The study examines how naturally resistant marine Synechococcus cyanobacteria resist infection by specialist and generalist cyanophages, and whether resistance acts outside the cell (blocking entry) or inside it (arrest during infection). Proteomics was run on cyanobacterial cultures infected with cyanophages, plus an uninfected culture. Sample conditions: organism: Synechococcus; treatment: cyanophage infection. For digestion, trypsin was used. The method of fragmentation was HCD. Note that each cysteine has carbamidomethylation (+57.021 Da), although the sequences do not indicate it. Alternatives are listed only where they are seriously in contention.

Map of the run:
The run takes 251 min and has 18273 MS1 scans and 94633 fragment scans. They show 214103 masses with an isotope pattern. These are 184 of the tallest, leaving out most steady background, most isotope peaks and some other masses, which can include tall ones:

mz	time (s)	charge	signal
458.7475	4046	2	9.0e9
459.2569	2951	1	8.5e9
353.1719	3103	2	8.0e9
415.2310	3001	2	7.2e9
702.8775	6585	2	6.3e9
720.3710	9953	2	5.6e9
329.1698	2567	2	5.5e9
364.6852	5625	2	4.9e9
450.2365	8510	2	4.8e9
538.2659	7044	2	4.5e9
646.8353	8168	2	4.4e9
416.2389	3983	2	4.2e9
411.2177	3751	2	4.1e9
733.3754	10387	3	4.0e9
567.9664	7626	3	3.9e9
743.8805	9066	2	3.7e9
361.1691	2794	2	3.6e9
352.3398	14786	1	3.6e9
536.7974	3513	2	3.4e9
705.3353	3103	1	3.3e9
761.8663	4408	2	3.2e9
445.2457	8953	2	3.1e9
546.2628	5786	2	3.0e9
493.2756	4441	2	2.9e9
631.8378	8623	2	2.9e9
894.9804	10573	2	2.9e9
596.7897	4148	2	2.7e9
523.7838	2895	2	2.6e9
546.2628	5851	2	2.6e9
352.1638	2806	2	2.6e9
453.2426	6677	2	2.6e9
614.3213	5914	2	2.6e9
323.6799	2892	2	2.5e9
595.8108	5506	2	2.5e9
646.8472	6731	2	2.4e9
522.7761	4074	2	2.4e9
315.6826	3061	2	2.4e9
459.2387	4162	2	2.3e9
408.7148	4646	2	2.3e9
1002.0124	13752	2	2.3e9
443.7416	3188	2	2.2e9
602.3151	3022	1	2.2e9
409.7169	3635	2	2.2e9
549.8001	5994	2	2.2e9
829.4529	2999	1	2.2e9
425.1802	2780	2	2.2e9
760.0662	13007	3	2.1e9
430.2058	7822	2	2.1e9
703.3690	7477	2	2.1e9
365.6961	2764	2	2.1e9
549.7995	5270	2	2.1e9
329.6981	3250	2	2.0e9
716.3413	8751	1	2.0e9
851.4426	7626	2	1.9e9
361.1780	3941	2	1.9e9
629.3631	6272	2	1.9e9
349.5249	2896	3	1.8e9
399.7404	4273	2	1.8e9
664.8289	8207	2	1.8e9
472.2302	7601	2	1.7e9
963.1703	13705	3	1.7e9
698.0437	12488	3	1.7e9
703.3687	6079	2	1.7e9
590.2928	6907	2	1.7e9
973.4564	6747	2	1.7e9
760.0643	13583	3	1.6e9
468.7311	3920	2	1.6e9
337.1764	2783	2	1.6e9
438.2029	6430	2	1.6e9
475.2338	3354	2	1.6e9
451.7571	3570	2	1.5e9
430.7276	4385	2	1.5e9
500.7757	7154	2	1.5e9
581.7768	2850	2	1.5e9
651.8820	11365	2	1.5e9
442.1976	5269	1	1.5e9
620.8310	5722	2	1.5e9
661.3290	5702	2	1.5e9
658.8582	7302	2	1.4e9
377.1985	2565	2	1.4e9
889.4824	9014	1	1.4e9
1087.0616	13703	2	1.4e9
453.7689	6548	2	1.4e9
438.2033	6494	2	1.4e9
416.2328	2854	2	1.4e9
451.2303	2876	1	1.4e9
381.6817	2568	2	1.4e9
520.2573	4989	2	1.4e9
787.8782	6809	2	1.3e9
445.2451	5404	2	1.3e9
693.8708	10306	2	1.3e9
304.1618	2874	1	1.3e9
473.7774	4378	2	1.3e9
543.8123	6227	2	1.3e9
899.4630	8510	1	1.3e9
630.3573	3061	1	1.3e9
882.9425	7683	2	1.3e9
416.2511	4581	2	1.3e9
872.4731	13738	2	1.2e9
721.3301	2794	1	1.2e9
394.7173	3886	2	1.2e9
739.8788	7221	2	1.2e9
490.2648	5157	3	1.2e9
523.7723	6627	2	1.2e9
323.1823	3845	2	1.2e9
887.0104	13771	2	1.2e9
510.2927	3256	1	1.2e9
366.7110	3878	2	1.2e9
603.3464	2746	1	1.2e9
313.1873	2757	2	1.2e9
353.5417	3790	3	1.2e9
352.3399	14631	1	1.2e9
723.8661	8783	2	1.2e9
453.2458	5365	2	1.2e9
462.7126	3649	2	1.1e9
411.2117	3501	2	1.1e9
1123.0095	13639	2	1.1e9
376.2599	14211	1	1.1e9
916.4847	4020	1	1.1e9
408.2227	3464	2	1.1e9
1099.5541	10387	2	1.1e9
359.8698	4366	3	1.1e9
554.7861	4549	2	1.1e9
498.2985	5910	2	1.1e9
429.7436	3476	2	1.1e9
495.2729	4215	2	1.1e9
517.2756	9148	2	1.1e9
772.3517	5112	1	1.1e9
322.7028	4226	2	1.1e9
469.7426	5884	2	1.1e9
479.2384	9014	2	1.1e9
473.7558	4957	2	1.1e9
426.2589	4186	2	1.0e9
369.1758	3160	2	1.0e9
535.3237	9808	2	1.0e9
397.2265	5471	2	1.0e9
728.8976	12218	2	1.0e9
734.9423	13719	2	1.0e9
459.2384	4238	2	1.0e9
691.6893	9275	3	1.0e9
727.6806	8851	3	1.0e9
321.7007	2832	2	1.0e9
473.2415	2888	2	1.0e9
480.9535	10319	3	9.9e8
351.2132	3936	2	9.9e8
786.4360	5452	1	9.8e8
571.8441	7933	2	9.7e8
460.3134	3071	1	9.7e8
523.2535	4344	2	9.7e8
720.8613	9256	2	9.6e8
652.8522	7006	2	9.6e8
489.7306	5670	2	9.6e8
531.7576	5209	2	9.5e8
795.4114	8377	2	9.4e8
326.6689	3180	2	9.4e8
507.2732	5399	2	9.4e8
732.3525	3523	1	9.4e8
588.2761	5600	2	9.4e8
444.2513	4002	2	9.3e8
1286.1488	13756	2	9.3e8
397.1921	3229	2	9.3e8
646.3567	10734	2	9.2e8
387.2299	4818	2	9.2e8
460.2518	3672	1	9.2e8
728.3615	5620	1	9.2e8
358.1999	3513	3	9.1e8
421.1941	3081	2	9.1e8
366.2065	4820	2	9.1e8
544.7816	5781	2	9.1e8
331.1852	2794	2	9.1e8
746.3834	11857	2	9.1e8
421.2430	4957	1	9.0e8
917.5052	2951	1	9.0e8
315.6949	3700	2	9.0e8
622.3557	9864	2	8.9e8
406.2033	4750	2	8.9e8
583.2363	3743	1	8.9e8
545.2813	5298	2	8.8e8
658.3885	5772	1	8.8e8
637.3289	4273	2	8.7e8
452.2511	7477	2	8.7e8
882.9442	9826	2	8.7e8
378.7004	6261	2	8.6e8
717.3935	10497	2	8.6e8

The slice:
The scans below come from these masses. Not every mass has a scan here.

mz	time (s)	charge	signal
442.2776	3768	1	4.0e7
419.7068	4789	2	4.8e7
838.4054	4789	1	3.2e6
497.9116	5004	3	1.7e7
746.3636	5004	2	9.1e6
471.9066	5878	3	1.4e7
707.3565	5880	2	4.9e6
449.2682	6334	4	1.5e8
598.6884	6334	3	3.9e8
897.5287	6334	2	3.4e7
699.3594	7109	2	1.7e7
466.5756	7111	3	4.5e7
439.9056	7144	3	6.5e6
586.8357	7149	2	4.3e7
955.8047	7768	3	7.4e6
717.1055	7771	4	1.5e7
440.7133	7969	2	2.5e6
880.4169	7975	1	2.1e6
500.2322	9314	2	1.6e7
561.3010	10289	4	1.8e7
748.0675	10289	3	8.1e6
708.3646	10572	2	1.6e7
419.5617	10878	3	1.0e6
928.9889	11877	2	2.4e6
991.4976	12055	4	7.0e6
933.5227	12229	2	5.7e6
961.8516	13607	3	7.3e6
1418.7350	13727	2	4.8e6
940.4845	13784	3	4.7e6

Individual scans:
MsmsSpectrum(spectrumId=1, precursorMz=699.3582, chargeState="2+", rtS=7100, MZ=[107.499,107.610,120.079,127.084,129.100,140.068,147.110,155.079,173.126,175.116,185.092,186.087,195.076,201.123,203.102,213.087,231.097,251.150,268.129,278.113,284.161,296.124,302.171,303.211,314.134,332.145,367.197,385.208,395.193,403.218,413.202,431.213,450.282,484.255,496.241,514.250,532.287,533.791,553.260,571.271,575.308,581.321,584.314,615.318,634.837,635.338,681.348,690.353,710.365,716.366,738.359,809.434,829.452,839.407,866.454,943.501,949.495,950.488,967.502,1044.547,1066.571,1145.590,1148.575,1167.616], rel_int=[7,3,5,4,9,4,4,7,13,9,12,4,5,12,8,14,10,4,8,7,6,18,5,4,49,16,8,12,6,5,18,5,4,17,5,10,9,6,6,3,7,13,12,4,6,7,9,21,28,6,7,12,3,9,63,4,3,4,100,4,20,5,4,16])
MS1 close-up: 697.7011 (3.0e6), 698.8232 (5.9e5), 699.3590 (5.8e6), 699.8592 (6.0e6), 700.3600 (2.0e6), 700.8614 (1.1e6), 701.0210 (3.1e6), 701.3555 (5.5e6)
Peptide candidates:
  ETTVTGVEMFRK, almost certain, 99%
Labelled peaks: 147.110: y1, 303.211: y2, 450.282: y3, 581.321: y4, 710.365: y5, 809.434: y6, 866.454: y7, 967.502: y8, 484.255: y8^2, 1066.571: y9, 533.791: y9^2, 1167.616: y10, 584.314: y10^2, 634.837: y11^2, 231.097: b2, 332.145: b3, 431.213: b4, 949.495: y8-H2O, 575.308: y10-H2O^2, 213.087: b2-H2O, 314.134: b3-H2O, 413.202: b4-H2O, 514.250: b5-H2O, 571.271: b6-H2O, 203.102: a2, 403.218: a4, 690.353: prec-H2O^2, 201.123: int. TV, 284.161: int. TTV-H2O, 302.171: int. TTV, 120.079: Imm-F, 635.338: y11^2 M+1

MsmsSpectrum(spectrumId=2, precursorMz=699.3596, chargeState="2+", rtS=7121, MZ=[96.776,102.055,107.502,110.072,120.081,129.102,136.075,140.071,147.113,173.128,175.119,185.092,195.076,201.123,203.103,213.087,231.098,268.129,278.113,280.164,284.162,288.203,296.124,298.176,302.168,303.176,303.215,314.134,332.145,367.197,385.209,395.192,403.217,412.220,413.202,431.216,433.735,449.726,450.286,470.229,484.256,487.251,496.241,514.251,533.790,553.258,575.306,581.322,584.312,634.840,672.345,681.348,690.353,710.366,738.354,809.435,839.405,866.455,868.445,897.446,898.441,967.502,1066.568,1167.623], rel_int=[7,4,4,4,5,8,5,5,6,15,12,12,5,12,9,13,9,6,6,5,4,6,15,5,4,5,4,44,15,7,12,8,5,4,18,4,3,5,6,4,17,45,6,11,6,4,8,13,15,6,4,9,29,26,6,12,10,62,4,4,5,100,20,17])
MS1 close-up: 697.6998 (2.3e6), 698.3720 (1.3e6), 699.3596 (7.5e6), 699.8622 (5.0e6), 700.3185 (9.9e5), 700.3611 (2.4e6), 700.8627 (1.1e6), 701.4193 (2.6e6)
The same precursor as scan 1 and at about the same time. Shared peaks include scan 1's y7, y8, y8^2, y9, y9^2, y10, y10^2 and y11^2.
Peptide candidates:
  ETTVTGVEMFRK, almost certain, 99%
Labelled peaks: 147.113: y1, 303.215: y2, 450.286: y3, 581.322: y4, 710.366: y5, 809.435: y6, 866.455: y7, 433.735: y7^2, 967.502: y8, 484.256: y8^2, 1066.568: y9, 533.790: y9^2, 1167.623: y10, 584.312: y10^2, 634.840: y11^2, 231.098: b2, 332.145: b3, 431.216: b4, 129.102: y1-H2O, 575.306: y10-H2O^2, 213.087: b2-H2O, 314.134: b3-H2O, 413.202: b4-H2O, 514.251: b5-H2O, 102.055: a1, 203.103: a2, 403.217: a4, 690.353: prec-H2O^2, 173.128: int. TV-CO, 201.123: int. TV, 120.081: Imm-F

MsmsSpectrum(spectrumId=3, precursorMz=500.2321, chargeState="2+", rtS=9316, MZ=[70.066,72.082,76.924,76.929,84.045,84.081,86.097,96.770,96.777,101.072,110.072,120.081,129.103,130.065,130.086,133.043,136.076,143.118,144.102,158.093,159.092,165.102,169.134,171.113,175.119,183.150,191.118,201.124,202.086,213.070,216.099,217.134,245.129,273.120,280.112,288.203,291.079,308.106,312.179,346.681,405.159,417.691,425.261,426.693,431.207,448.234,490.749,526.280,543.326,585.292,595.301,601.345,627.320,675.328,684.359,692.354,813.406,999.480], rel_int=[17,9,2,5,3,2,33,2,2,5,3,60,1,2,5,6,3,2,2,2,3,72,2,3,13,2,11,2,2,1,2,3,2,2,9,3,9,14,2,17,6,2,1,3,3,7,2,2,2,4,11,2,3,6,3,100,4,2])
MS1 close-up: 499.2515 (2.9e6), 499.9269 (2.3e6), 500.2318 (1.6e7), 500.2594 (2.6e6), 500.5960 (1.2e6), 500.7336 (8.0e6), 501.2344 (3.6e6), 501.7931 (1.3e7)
Peptide candidates:
  FCPFCIR, almost certain, 99%
Labelled peaks: 175.119: y1, 288.203: y2, 448.234: y3, 595.301: y4, 692.354: y5, 346.681: y5^2, 426.693: y6^2, 308.106: b2, 405.159: b3, 158.093: y1-NH3, 431.207: y3-NH3, 675.328: y5-NH3, 280.112: a2, 217.134: int. PF-CO, 245.129: int. PF, 70.066: Imm-P, 86.097: Imm-L/I, 120.081: Imm-F, 133.043: Imm-C(cam)

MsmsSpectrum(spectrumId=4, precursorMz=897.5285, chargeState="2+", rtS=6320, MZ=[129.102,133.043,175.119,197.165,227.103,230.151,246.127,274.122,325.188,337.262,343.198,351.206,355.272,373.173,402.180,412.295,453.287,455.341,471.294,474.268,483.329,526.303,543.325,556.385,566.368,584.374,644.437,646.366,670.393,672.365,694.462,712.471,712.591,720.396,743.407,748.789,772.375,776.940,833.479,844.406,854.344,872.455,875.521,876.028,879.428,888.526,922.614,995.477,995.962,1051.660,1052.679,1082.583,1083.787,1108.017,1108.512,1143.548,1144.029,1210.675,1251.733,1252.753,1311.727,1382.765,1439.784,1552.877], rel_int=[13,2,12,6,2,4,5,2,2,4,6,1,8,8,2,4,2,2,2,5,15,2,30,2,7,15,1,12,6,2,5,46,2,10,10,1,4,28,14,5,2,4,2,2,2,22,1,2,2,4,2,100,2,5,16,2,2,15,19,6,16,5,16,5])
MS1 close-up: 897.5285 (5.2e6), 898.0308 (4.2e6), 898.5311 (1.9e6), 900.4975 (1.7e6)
Peptide candidates:
  KLIGATKPLEAEPGTIR, almost certain, 99%
Labelled peaks: 175.119: y1, 543.325: y5, 672.365: y6, 743.407: y7, 872.455: y8, 1082.583: y10, 1210.675: y11, 1311.727: y12, 1382.765: y13, 1439.784: y14, 720.396: y14^2, 1552.877: y15, 776.940: y15^2, 833.479: y16^2, 355.272: b3, 412.295: b4, 483.329: b5, 584.374: b6, 712.471: b7, 922.614: b9, 1051.660: b10, 1251.733: b12, 526.303: y5-NH3, 337.262: b3-H2O, 566.368: b6-H2O, 694.462: b7-H2O, 556.385: a6, 888.526: prec-H2O^2, 227.103: int. EP, 230.151: int. TK, 343.198: int. IGAT

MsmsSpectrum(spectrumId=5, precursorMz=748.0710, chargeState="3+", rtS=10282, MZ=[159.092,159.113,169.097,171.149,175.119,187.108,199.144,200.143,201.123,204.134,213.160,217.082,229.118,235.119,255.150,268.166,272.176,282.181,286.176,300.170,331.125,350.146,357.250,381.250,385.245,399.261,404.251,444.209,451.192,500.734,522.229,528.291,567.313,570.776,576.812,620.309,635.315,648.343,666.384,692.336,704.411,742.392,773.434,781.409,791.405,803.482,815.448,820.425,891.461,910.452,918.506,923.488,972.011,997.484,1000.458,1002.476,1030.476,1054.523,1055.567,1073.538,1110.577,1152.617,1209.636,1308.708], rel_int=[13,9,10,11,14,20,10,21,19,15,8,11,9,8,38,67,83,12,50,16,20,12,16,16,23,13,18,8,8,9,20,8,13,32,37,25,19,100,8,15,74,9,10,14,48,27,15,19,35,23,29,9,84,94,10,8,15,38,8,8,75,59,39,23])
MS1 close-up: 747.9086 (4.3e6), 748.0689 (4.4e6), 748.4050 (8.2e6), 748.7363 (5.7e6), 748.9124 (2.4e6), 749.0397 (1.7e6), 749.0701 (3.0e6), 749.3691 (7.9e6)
Peptide candidates:
  WIP[+15.9949]AEHAIGVPHDVPVLGYR, less likely, 25%
  WIPAEH[+15.9949]AIGVPHDVPVLGYR, less likely, 10%
Too few site-determining ions to place the modification firmly.
Labelled peaks, assuming the first: 175.119: y1, 704.411: y6, 803.482: y7, 918.506: y8, 1055.567: y9, 528.291: y9^2, 1152.617: y10, 576.812: y10^2, 1308.708: y12, 815.448: y15^2, 972.011: y18^2, 648.343: y18^3, 300.170: b2, 272.176: a2, 742.392: prec-NH3^3, 350.146: int. PHD, 451.192: int. P[+15.9949]AEH, 522.229: int. P[+15.9949]AEHA, 635.315: int. P[+15.9949]AEHAI, 159.092: Imm-W

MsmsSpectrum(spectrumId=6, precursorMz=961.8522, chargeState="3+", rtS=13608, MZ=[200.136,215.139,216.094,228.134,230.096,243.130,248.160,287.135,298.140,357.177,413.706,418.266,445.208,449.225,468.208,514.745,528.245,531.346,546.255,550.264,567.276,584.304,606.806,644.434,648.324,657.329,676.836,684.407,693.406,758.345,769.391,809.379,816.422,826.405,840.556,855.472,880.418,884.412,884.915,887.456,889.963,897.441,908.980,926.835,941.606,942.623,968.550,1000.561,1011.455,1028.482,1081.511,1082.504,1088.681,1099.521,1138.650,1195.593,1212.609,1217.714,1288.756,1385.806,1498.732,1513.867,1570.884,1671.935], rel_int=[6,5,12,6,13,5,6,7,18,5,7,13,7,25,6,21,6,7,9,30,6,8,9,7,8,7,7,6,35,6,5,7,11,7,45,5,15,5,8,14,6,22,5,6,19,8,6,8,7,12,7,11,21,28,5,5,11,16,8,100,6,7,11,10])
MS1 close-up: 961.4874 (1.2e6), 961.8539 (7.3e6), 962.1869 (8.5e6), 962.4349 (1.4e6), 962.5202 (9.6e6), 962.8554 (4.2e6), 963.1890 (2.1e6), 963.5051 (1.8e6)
Peptide candidates: not identified

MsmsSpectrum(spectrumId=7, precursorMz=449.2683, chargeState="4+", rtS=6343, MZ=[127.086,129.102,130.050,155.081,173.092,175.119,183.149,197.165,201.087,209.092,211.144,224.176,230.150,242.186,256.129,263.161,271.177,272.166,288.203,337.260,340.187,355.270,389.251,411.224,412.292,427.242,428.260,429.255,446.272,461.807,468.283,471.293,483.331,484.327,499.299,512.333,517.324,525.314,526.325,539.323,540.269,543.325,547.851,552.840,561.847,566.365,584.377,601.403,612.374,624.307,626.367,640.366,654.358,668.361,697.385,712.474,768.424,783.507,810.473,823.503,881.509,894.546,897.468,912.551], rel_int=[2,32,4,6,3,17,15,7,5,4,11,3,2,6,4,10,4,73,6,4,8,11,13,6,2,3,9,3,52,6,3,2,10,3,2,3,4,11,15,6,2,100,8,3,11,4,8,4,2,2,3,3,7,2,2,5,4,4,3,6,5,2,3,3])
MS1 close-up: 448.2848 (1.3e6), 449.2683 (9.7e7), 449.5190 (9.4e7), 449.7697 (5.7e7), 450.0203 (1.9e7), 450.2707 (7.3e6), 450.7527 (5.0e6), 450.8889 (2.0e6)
Same neutral mass as scan 4, at another charge and at about the same time. The peaks in common include that scan's b3, b4, b5, b6, b7, y1 and y5.
Peptide candidates:
  KLIGATKPLEAEPGTIR, almost certain, 99%
Labelled peaks: 175.119: y1, 288.203: y2, 389.251: y3, 446.272: y4, 543.325: y5, 272.166: y5^2, 242.186: b2, 355.270: b3, 412.292: b4, 483.331: b5, 584.377: b6, 712.474: b7, 461.807: b9^2, 526.325: b10^2, 561.847: b11^2, 626.367: b12^2, 810.473: b16^2, 271.177: y2-NH3, 428.260: y4-H2O, 525.314: y5-H2O, 263.161: y5-H2O^2, 654.358: y6-H2O, 768.424: y15-NH3^2, 224.176: b2-H2O, 337.260: b3-H2O, 566.365: b6-H2O, 517.324: b10-H2O^2, 552.840: b11-H2O^2, 127.086: int. PG-CO, 155.081: int. PG, 173.092: int. AT, 183.149: int. PL-CO, 201.087: int. EA, 211.144: int. PL, 230.150: int. TK, 256.129: int. PGT, 340.187: int. PLE, 411.224: int. PLEA, 468.283: int. KPLE, 540.269: int. PLEAE

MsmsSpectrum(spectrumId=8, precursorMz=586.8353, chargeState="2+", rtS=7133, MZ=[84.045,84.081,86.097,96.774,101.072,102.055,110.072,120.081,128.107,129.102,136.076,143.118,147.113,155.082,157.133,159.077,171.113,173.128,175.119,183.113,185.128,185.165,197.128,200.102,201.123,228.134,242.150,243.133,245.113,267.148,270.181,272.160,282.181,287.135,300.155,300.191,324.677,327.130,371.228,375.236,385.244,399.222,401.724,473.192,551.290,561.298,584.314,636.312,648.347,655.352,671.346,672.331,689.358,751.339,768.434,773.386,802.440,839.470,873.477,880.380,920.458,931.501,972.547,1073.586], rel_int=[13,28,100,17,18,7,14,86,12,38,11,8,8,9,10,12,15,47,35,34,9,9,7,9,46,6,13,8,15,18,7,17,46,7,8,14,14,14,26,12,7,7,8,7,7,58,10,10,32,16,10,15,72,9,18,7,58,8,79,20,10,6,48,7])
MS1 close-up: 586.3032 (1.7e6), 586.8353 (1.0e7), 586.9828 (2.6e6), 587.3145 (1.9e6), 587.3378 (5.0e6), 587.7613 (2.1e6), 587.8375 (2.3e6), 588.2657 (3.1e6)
Peptide candidates:
  VTVAIQGESLR, almost certain, 99%
Labelled peaks: 175.119: y1, 375.236: y3, 561.298: y5, 689.358: y6, 802.440: y7, 401.724: y7^2, 873.477: y8, 972.547: y9, 1073.586: y10, 201.123: b2, 300.191: b3, 371.228: b4, 671.346: y6-H2O, 672.331: y6-NH3, 183.113: b2-H2O, 282.181: b3-H2O, 173.128: a2, 143.118: int. VA-CO, 157.133: int. AI-CO, 171.113: int. VA, 185.128: int. AI, 242.150: int. IQ, 272.160: int. TVA, 385.244: int. TVAI, 84.045: Imm-E-H2O, 86.097: Imm-L/I, 101.072: Imm-Q, 102.055: Imm-E

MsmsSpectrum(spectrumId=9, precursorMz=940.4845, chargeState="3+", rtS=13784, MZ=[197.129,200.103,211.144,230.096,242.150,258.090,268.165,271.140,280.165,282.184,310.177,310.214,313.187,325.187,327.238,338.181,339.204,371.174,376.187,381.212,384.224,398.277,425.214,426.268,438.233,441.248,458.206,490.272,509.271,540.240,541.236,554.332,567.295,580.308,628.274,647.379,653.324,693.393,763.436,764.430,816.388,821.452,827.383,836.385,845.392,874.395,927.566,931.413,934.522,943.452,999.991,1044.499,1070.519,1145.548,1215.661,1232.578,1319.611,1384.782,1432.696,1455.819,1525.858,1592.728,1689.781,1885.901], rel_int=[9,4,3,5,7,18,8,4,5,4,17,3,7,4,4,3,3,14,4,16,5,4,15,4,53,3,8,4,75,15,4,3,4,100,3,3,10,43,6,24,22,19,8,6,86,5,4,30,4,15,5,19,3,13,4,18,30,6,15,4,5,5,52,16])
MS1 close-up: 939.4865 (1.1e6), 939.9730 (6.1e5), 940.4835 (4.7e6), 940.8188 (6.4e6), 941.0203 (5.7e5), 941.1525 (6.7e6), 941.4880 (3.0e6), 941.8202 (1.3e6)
Peptide candidates:
  [-17.0265]-QVVAGAALAGIPVPCLSSTLDYIDSYR, almost certain, 99%
Labelled peaks: 338.181: y2, 425.214: y3, 540.240: y4, 653.324: y5, 816.388: y6, 931.413: y7, 1044.499: y8, 1145.548: y9, 1232.578: y10, 1319.611: y11, 1432.696: y12, 1592.728: y13, 1689.781: y14, 845.392: y14^2, 1885.901: y16, 943.452: y16^2, 999.991: y17^2, 310.177: b3, 381.212: b4, 438.233: b5, 509.271: b6, 580.308: b7, 693.393: b8, 764.430: b9, 821.452: b10, 836.385: y14-H2O^2, 282.184: a3, 197.129: int. PV, 200.103: int. AGA, 211.144: int. IP, 230.096: int. PC-CO, 242.150: int. LAG, 258.090: int. PC, 268.165: int. GIP, 271.140: int. AGAA, 310.214: int. IPV, 313.187: int. GAAL, 339.204: int. AGIP, 371.174: int. PCL, 458.206: int. PCLS, 567.295: int. PVPCL

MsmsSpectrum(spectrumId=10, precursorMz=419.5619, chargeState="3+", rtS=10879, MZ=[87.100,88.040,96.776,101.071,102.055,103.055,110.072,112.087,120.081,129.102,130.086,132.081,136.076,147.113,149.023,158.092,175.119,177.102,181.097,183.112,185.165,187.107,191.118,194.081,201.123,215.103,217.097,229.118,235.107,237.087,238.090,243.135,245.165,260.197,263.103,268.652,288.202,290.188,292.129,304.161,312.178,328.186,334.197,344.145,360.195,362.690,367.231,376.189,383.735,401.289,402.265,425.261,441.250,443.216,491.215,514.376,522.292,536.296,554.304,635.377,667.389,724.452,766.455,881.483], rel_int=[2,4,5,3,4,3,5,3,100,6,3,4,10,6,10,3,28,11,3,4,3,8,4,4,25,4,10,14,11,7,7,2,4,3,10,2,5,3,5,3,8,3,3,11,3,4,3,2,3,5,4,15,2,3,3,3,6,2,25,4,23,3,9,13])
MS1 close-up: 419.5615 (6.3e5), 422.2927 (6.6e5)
Peptide candidates: unknown

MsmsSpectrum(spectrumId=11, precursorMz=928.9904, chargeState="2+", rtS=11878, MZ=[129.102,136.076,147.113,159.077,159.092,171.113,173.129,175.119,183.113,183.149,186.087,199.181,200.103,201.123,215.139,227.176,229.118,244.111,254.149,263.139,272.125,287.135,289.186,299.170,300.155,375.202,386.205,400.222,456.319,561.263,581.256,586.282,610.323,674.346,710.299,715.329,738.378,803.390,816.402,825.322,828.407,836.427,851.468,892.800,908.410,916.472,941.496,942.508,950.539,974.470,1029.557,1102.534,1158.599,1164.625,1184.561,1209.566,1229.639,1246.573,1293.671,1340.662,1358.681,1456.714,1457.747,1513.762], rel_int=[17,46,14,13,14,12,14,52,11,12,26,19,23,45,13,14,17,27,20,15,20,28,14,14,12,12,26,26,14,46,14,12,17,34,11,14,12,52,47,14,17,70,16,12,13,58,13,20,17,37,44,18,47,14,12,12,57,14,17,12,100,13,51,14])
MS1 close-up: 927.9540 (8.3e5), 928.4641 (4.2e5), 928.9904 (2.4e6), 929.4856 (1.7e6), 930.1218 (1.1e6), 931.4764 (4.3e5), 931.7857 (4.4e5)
Peptide candidates: unidentified

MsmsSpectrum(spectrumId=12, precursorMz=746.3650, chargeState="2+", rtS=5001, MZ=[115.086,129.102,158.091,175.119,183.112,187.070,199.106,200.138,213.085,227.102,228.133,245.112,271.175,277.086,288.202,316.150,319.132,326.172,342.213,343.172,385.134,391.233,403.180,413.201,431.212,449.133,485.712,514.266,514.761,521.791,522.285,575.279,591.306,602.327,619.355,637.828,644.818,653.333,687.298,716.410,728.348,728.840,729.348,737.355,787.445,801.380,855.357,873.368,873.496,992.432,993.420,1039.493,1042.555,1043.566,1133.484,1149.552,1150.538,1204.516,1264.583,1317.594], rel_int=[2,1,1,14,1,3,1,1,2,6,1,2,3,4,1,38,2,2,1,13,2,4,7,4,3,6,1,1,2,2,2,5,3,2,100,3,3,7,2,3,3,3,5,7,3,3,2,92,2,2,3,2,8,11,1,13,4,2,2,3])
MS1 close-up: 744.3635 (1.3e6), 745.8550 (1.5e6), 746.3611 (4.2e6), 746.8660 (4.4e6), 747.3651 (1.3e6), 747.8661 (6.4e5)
Peptide candidates:
  GERPSGSSDPYALR, almost certain, 99%
Labelled peaks: 175.119: y1, 288.202: y2, 619.355: y5, 1149.552: y11, 575.279: y11^2, 653.333: y12^2, 187.070: b2, 343.172: b3, 873.368: b9, 485.712: b10^2, 1133.484: b11, 1204.516: b12, 1317.594: b13, 158.091: y1-NH3, 271.175: y2-NH3, 342.213: y3-NH3, 602.327: y5-NH3, 644.818: y12-NH3^2, 855.357: b9-H2O, 737.355: prec-H2O^2, 213.085: int. DP

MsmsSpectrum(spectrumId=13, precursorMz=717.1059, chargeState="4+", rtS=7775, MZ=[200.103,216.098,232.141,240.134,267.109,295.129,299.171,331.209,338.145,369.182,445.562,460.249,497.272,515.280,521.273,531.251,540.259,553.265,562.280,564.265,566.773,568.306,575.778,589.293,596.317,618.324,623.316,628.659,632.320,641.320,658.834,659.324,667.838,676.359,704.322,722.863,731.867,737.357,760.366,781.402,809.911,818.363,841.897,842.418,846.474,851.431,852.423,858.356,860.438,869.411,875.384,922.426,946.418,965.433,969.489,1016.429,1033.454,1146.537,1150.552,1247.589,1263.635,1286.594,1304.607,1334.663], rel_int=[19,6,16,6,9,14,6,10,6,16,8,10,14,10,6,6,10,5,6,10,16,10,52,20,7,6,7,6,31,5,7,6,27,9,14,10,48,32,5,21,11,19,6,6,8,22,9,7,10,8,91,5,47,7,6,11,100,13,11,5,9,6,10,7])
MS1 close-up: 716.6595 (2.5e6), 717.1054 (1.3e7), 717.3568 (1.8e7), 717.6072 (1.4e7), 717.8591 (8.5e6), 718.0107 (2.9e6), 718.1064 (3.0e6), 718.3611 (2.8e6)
Peptide candidates:
  EHAKPISDSNAIAQVGTISAGNDEEVGR, almost certain, 98%
Labelled peaks: 232.141: y2, 331.209: y3, 460.249: y4, 589.293: y5, 704.322: y6, 818.363: y7, 875.384: y8, 946.418: y9, 1033.454: y10, 1146.537: y11, 1247.589: y12, 1304.607: y13, 267.109: b2, 338.145: b3, 540.259: b10^2, 1150.552: b11, 575.778: b11^2, 1263.635: b12, 632.320: b12^2, 1334.663: b13, 667.838: b13^2, 445.562: b13^3, 731.867: b14^2, 781.402: b15^2, 521.273: b15^3, 809.911: b16^2, 860.438: b17^2, 858.356: y8-NH3, 1016.429: y10-NH3, 1286.594: y13-H2O, 531.251: b10-H2O^2, 566.773: b11-H2O^2, 623.316: b12-H2O^2, 658.834: b13-H2O^2, 659.324: b13-NH3^2, 722.863: b14-H2O^2, 851.431: b17-H2O^2, 200.103: int. AQ, 216.098: int. SAG, 299.171: int. NAI

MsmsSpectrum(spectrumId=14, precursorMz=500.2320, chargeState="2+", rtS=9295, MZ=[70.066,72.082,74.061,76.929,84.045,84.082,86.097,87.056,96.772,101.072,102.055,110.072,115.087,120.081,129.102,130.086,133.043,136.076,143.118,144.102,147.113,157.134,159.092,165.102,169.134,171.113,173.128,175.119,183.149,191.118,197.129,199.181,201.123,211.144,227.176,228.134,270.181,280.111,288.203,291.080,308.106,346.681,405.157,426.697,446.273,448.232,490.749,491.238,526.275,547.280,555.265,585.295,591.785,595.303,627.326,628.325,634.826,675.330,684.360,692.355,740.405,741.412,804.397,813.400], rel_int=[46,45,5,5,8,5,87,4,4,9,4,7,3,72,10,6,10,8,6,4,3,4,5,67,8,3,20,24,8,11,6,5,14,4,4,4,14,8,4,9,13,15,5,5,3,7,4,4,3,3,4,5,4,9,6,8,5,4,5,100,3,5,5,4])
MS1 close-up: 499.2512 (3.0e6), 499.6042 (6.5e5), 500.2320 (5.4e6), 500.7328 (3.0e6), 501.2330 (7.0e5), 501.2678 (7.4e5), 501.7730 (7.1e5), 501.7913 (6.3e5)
The same precursor as scan 3 and at about the same time. Shared peaks include that scan's b3, y1, y2, y3, y4, y5, y5^2 and y6^2.
Peptide candidates:
  FCPFCIR, almost certain, 99%
Labelled peaks: 175.119: y1, 288.203: y2, 448.232: y3, 595.303: y4, 692.355: y5, 346.681: y5^2, 426.697: y6^2, 308.106: b2, 405.157: b3, 675.330: y5-NH3, 280.111: a2, 70.066: Imm-P, 86.097: Imm-L/I, 120.081: Imm-F, 133.043: Imm-C(cam)

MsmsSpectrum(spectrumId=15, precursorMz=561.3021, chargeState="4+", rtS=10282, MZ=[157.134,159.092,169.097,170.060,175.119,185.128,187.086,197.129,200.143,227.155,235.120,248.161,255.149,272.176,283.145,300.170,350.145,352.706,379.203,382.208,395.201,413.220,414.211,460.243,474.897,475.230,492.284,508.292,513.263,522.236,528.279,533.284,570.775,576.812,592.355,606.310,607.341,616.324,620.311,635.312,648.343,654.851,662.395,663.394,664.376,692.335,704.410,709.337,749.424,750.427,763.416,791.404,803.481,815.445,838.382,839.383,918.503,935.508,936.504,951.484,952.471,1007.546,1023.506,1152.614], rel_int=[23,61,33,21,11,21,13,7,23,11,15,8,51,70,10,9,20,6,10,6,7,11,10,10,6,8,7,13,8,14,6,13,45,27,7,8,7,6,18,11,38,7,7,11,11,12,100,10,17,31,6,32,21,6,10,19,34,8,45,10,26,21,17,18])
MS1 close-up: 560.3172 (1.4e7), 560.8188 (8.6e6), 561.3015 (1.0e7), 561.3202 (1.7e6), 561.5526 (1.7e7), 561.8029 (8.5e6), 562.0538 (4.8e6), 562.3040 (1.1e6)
Peptide candidates:
  WIP[+15.9949]AEHAIGVPHDVPVLGYR, more likely than not, 65%
  WIPAEH[+15.9949]AIGVPHDVPVLGYR, less likely, 5%
Too few site-determining ions to place the modification firmly.
Labelled peaks, assuming the first: 175.119: y1, 395.201: y3, 508.292: y4, 704.410: y6, 352.706: y6^2, 803.481: y7, 918.503: y8, 528.279: y9^2, 1152.614: y10, 576.812: y10^2, 654.851: y12^2, 815.445: y15^2, 648.343: y18^3, 300.170: b2, 413.220: b3, 272.176: a2, 350.145: int. PHD, 635.312: int. P[+15.9949]AEHAI, 159.092: Imm-W

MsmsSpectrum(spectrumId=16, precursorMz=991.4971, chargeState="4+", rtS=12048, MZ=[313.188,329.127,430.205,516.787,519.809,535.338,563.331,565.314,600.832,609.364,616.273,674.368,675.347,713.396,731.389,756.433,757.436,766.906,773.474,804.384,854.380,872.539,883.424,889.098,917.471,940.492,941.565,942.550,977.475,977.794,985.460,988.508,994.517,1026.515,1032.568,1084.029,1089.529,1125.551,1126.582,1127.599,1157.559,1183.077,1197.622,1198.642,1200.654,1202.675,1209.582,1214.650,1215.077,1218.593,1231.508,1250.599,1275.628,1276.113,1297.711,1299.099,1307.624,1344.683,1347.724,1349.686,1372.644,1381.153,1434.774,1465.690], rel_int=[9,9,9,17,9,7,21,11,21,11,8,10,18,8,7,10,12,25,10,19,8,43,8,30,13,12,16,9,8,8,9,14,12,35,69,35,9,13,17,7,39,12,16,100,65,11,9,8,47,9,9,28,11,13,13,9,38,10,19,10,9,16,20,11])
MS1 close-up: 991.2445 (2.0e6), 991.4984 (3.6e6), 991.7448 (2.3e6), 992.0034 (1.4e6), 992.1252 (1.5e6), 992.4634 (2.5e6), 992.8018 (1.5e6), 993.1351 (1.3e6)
Peptide candidates:
  AIQLHPLVCPAFNADFDGDQM[+15.9949]AVHVPLAIEAQTEAR as its M+2 isotope, about even, 50%
  AIQLHPLVCPAFNADFDGDQM[+15.9949]AVHVPLALEAQTEAR as its M+2 isotope, about even, 50%
I/L variants: identical fragment masses.
Labelled peaks, assuming the first: 675.347: y6, 804.384: y7, 917.471: y8, 988.508: y9, 1198.642: y11, 1297.711: y12, 1434.774: y13, 940.492: y17^2, 1026.515: y19^2, 1084.029: y20^2, 1157.559: y21^2, 1215.077: y22^2, 1250.599: y23^2, 1307.624: y24^2, 1381.153: y25^2, 313.188: b3, 563.331: b5, 773.474: b7, 872.539: b8, 1032.568: b9, 516.787: b9^2, 565.314: b10^2, 1200.654: b11, 600.832: b11^2, 1347.724: b12, 674.368: b12^2, 731.389: b13^2, 766.906: b14^2, 994.517: y19-CH4SO^2, 1183.077: y22-CH4SO^2, 1218.593: y23-CH4SO^2, 1299.099: y24-NH3^2, 1372.644: y25-NH3^2, 535.338: a5, 329.127: int. CPA, 616.273: int. PAFNAD

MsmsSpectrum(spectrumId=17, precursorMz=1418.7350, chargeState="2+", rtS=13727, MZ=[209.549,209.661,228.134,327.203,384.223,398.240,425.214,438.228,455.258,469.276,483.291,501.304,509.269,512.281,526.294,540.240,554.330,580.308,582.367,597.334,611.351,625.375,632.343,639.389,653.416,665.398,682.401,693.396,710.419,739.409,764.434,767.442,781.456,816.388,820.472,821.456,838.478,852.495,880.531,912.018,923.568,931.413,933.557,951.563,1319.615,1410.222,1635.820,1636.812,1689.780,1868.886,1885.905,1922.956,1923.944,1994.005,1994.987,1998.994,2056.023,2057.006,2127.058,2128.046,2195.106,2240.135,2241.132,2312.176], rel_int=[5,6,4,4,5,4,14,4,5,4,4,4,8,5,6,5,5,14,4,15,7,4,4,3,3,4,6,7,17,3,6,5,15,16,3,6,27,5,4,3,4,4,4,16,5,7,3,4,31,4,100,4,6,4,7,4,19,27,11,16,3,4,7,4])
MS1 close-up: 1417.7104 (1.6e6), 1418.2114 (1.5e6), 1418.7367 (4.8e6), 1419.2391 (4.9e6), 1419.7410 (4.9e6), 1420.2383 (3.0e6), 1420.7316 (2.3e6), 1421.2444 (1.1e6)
Relative to scan 9, the neutral mass is about 17.02 Da heavier. Shared peaks include that scan's y3, y4, y6, y7, y11, y14 and y16. Moved by the same mass: that scan's b3 to 327.203, b4 to 398.240, b5 to 455.258, b6 to 526.294, b7 to 597.334.
Peptide candidates:
  QVVAGAALAGIPVPCLSSTLDYIDSYR, almost certain, 99%
Labelled peaks: 425.214: y3, 540.240: y4, 816.388: y6, 931.413: y7, 1319.615: y11, 1689.780: y14, 1885.905: y16, 1998.994: y17, 2056.023: y18, 2127.058: y19, 2240.135: y20, 228.134: b2, 327.203: b3, 398.240: b4, 455.258: b5, 526.294: b6, 597.334: b7, 710.419: b8, 781.456: b9, 838.478: b10, 951.563: b11, 1868.886: y16-NH3, 509.269: b6-NH3, 580.308: b7-NH3, 693.396: b8-NH3, 764.434: b9-NH3, 820.472: b10-H2O, 821.456: b10-NH3, 933.557: b11-H2O, 923.568: a11, 1410.222: prec-NH3^2, 2128.046: y19 M+1, 2241.132: y20 M+1

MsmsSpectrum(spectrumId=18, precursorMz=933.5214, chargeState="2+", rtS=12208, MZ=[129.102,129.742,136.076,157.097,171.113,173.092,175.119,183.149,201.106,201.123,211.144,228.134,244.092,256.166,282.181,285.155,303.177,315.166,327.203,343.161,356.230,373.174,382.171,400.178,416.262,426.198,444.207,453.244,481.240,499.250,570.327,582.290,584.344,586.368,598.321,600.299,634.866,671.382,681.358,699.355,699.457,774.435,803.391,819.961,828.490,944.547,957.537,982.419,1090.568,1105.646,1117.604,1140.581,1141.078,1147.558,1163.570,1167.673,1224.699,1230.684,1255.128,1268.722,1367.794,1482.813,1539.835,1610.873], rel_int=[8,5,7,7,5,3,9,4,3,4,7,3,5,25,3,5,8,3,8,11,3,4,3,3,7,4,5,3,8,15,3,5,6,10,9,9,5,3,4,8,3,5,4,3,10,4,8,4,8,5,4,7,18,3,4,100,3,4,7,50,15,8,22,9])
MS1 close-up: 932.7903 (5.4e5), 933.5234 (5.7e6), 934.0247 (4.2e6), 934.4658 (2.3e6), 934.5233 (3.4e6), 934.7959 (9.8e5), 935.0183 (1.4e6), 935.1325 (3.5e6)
Peptide candidates:
  GVVAGDRPQRLAETLQR, almost certain, 99%
Labelled peaks: 175.119: y1, 303.177: y2, 416.262: y3, 1367.794: y11, 1482.813: y12, 1539.835: y13, 1610.873: y14, 157.097: b2, 256.166: b3, 327.203: b4, 499.250: b6, 481.240: b6-H2O, 129.102: a2, 228.134: int. VAG, 244.092: int. AGD, 343.161: int. VAGD

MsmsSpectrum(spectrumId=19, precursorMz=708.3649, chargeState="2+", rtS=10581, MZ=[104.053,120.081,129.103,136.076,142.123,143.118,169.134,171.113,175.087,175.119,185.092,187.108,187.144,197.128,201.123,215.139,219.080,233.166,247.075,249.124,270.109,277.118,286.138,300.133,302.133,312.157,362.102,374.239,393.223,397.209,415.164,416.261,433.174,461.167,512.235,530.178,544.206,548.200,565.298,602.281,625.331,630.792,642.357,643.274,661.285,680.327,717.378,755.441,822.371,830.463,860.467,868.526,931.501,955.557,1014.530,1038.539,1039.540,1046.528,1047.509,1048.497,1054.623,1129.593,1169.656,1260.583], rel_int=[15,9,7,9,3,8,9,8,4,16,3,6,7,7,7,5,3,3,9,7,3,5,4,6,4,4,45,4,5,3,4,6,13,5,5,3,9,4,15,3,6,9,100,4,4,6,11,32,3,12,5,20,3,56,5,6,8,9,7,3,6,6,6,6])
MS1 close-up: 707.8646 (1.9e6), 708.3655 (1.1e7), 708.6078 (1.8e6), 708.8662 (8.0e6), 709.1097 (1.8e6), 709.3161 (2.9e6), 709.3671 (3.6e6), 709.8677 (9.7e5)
Peptide candidates:
  GDPVDAMELAIQR as its M+1 isotope, about even, 60%
Labelled peaks: 175.119: y1, 416.261: y3, 860.467: y7, 931.501: y8, 1046.528: y9, 270.109: b3, 104.053: Imm-M

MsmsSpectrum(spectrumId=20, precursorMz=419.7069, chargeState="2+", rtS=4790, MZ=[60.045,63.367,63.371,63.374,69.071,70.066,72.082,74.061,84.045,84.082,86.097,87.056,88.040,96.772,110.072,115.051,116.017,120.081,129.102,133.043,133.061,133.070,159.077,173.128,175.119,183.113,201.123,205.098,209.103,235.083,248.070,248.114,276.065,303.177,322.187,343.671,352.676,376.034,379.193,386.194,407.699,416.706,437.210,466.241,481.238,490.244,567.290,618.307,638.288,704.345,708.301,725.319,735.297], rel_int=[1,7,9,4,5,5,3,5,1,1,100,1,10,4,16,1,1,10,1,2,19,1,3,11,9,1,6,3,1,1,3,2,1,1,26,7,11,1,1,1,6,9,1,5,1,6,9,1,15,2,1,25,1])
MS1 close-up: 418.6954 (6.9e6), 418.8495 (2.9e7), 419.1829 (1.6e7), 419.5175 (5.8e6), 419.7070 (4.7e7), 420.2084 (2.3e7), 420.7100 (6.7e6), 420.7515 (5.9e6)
Peptide candidates:
  ISSNDFR, highly likely, 95%
Labelled peaks: 175.119: y1, 322.187: y2, 437.210: y3, 638.288: y5, 725.319: y6, 201.123: b2, 708.301: y6-NH3, 183.113: b2-H2O, 173.128: a2, 60.045: Imm-S, 86.097: Imm-L/I, 87.056: Imm-N, 88.040: Imm-D, 120.081: Imm-F

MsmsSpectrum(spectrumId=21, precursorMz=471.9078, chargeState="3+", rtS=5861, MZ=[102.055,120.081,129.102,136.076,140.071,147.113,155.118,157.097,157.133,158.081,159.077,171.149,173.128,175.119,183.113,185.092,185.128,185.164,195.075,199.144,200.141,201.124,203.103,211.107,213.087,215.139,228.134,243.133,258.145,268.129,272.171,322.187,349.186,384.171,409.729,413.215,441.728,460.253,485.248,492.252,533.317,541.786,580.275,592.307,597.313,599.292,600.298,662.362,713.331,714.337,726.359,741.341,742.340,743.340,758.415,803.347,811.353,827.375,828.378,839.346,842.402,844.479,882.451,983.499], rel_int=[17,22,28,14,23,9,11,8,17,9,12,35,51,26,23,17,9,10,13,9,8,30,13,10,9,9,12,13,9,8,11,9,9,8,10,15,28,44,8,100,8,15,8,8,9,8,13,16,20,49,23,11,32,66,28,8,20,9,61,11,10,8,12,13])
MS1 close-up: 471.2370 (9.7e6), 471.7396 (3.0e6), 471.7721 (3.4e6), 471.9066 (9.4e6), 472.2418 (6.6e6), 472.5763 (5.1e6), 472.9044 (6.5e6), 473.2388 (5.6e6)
Relative to scan 2, this peptide measures about 16.00 Da heavier. Recurring here: that scan's y1. Shifted by that mass, divided by the ion's charge: that scan's y4 to 597.313, y5 to 726.359, y7 to 882.451, y7^2 to 441.728, y8 to 983.499.
Peptide candidates:
  ETTVTGVEM[+15.9949]FRK, almost certain, 99%
Labelled peaks: 147.113: y1, 597.313: y4, 726.359: y5, 413.215: y6^2, 882.451: y7, 441.728: y7^2, 983.499: y8, 492.252: y8^2, 541.786: y9^2, 592.307: y10^2, 129.102: y1-H2O, 533.317: y4-CH4SO, 662.362: y5-CH4SO, 409.729: y7-CH4SO^2, 460.253: y8-CH4SO^2, 213.087: b2-H2O, 102.055: a1, 203.103: a2, 258.145: int. VTG, 120.081: Imm-F

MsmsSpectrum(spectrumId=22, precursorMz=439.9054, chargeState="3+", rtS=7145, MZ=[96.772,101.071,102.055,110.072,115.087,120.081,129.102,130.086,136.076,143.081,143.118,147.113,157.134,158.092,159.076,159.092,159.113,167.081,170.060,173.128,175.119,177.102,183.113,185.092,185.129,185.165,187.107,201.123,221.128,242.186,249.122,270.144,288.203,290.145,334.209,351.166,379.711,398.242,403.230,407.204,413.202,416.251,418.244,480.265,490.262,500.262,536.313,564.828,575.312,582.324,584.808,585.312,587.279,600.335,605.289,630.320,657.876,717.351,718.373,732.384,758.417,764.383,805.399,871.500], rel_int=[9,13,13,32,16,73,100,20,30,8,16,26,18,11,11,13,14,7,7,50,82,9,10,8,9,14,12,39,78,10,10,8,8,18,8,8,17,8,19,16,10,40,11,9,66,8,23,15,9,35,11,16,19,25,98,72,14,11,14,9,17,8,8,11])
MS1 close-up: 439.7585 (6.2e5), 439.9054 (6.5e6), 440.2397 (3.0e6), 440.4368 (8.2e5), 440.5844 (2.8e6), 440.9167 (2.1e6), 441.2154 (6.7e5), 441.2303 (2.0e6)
Peptide candidates:
  KTSVPSIDSIDR, almost certain, 99%
Labelled peaks: 175.119: y1, 290.145: y2, 403.230: y3, 490.262: y4, 605.289: y5, 718.373: y6, 805.399: y7, 416.251: b4, 600.335: b6, 158.092: y1-NH3, 587.279: y5-H2O, 398.242: b4-H2O, 582.324: b6-H2O, 413.202: int. PSID

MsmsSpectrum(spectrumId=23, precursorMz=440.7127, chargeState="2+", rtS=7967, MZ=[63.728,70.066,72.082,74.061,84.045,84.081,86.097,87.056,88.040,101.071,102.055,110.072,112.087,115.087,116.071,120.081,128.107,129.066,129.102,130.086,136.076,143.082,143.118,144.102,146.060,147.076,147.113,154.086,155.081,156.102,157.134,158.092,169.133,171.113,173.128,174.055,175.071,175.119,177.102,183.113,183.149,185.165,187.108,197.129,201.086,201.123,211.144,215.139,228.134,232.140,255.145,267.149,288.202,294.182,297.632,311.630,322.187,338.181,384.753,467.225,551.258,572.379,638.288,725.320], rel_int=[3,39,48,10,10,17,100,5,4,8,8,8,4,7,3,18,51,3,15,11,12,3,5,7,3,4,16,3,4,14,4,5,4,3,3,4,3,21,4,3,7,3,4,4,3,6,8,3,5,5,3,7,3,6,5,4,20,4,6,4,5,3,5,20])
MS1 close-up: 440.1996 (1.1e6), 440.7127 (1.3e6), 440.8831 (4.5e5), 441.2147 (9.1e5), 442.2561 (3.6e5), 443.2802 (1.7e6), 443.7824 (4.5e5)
Against scan 20, this peptide measures about 42.01 Da heavier. Shared peaks include scan 20's y1, y2, y5 and y6.
Peptide candidates:
  [+42.0106]-ISSNDFR, almost certain, 98%
Labelled peaks: 175.119: y1, 322.187: y2, 551.258: y4, 638.288: y5, 725.320: y6, 156.102: b1, 158.092: y1-NH3, 128.107: a1, 215.139: a2, 147.076: int. SS-CO, 175.071: int. SS, 86.097: Imm-L/I, 87.056: Imm-N, 88.040: Imm-D, 112.087: Imm-R-NH3, 120.081: Imm-F

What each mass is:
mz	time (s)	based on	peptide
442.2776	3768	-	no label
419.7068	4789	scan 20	ISSNDFR
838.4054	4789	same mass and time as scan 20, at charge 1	ISSNDFR
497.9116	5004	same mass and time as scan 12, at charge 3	GERPSGSSDPYALR
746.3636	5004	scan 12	GERPSGSSDPYALR
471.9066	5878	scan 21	ETTVTGVEM[+15.9949]FRK
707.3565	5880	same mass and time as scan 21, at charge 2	ETTVTGVEM[+15.9949]FRK
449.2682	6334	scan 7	KLIGATKPLEAEPGTIR
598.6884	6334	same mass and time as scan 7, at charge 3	KLIGATKPLEAEPGTIR
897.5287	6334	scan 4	KLIGATKPLEAEPGTIR
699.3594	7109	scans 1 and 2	ETTVTGVEMFRK
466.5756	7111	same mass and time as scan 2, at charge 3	ETTVTGVEMFRK
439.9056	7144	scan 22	KTSVPSIDSIDR
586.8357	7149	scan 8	VTVAIQGESLR
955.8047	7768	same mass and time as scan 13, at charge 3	EHAKPISDSNAIAQVGTISAGNDEEVGR
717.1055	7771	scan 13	EHAKPISDSNAIAQVGTISAGNDEEVGR
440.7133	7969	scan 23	[+42.0106]-ISSNDFR
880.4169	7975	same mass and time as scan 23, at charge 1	[+42.0106]-ISSNDFR
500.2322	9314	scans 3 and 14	FCPFCIR
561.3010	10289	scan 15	WIP[+15.9949]AEHAIGVPHDVPVLGYR (uncertain)
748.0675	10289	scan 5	WIP[+15.9949]AEHAIGVPHDVPVLGYR (only a guess)
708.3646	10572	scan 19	GDPVDAMELAIQR as its M+1 isotope (uncertain)
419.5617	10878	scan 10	no label
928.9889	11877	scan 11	no label
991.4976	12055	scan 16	AIQLHPLVCPAFNADFDGDQM[+15.9949]AVHVPLAIEAQTEAR as its M+2 isotope (I or L uncertain)
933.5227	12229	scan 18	GVVAGDRPQRLAETLQR
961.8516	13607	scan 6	no label
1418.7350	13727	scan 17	QVVAGAALAGIPVPCLSSTLDYIDSYR
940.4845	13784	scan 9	[-17.0265]-QVVAGAALAGIPVPCLSSTLDYIDSYR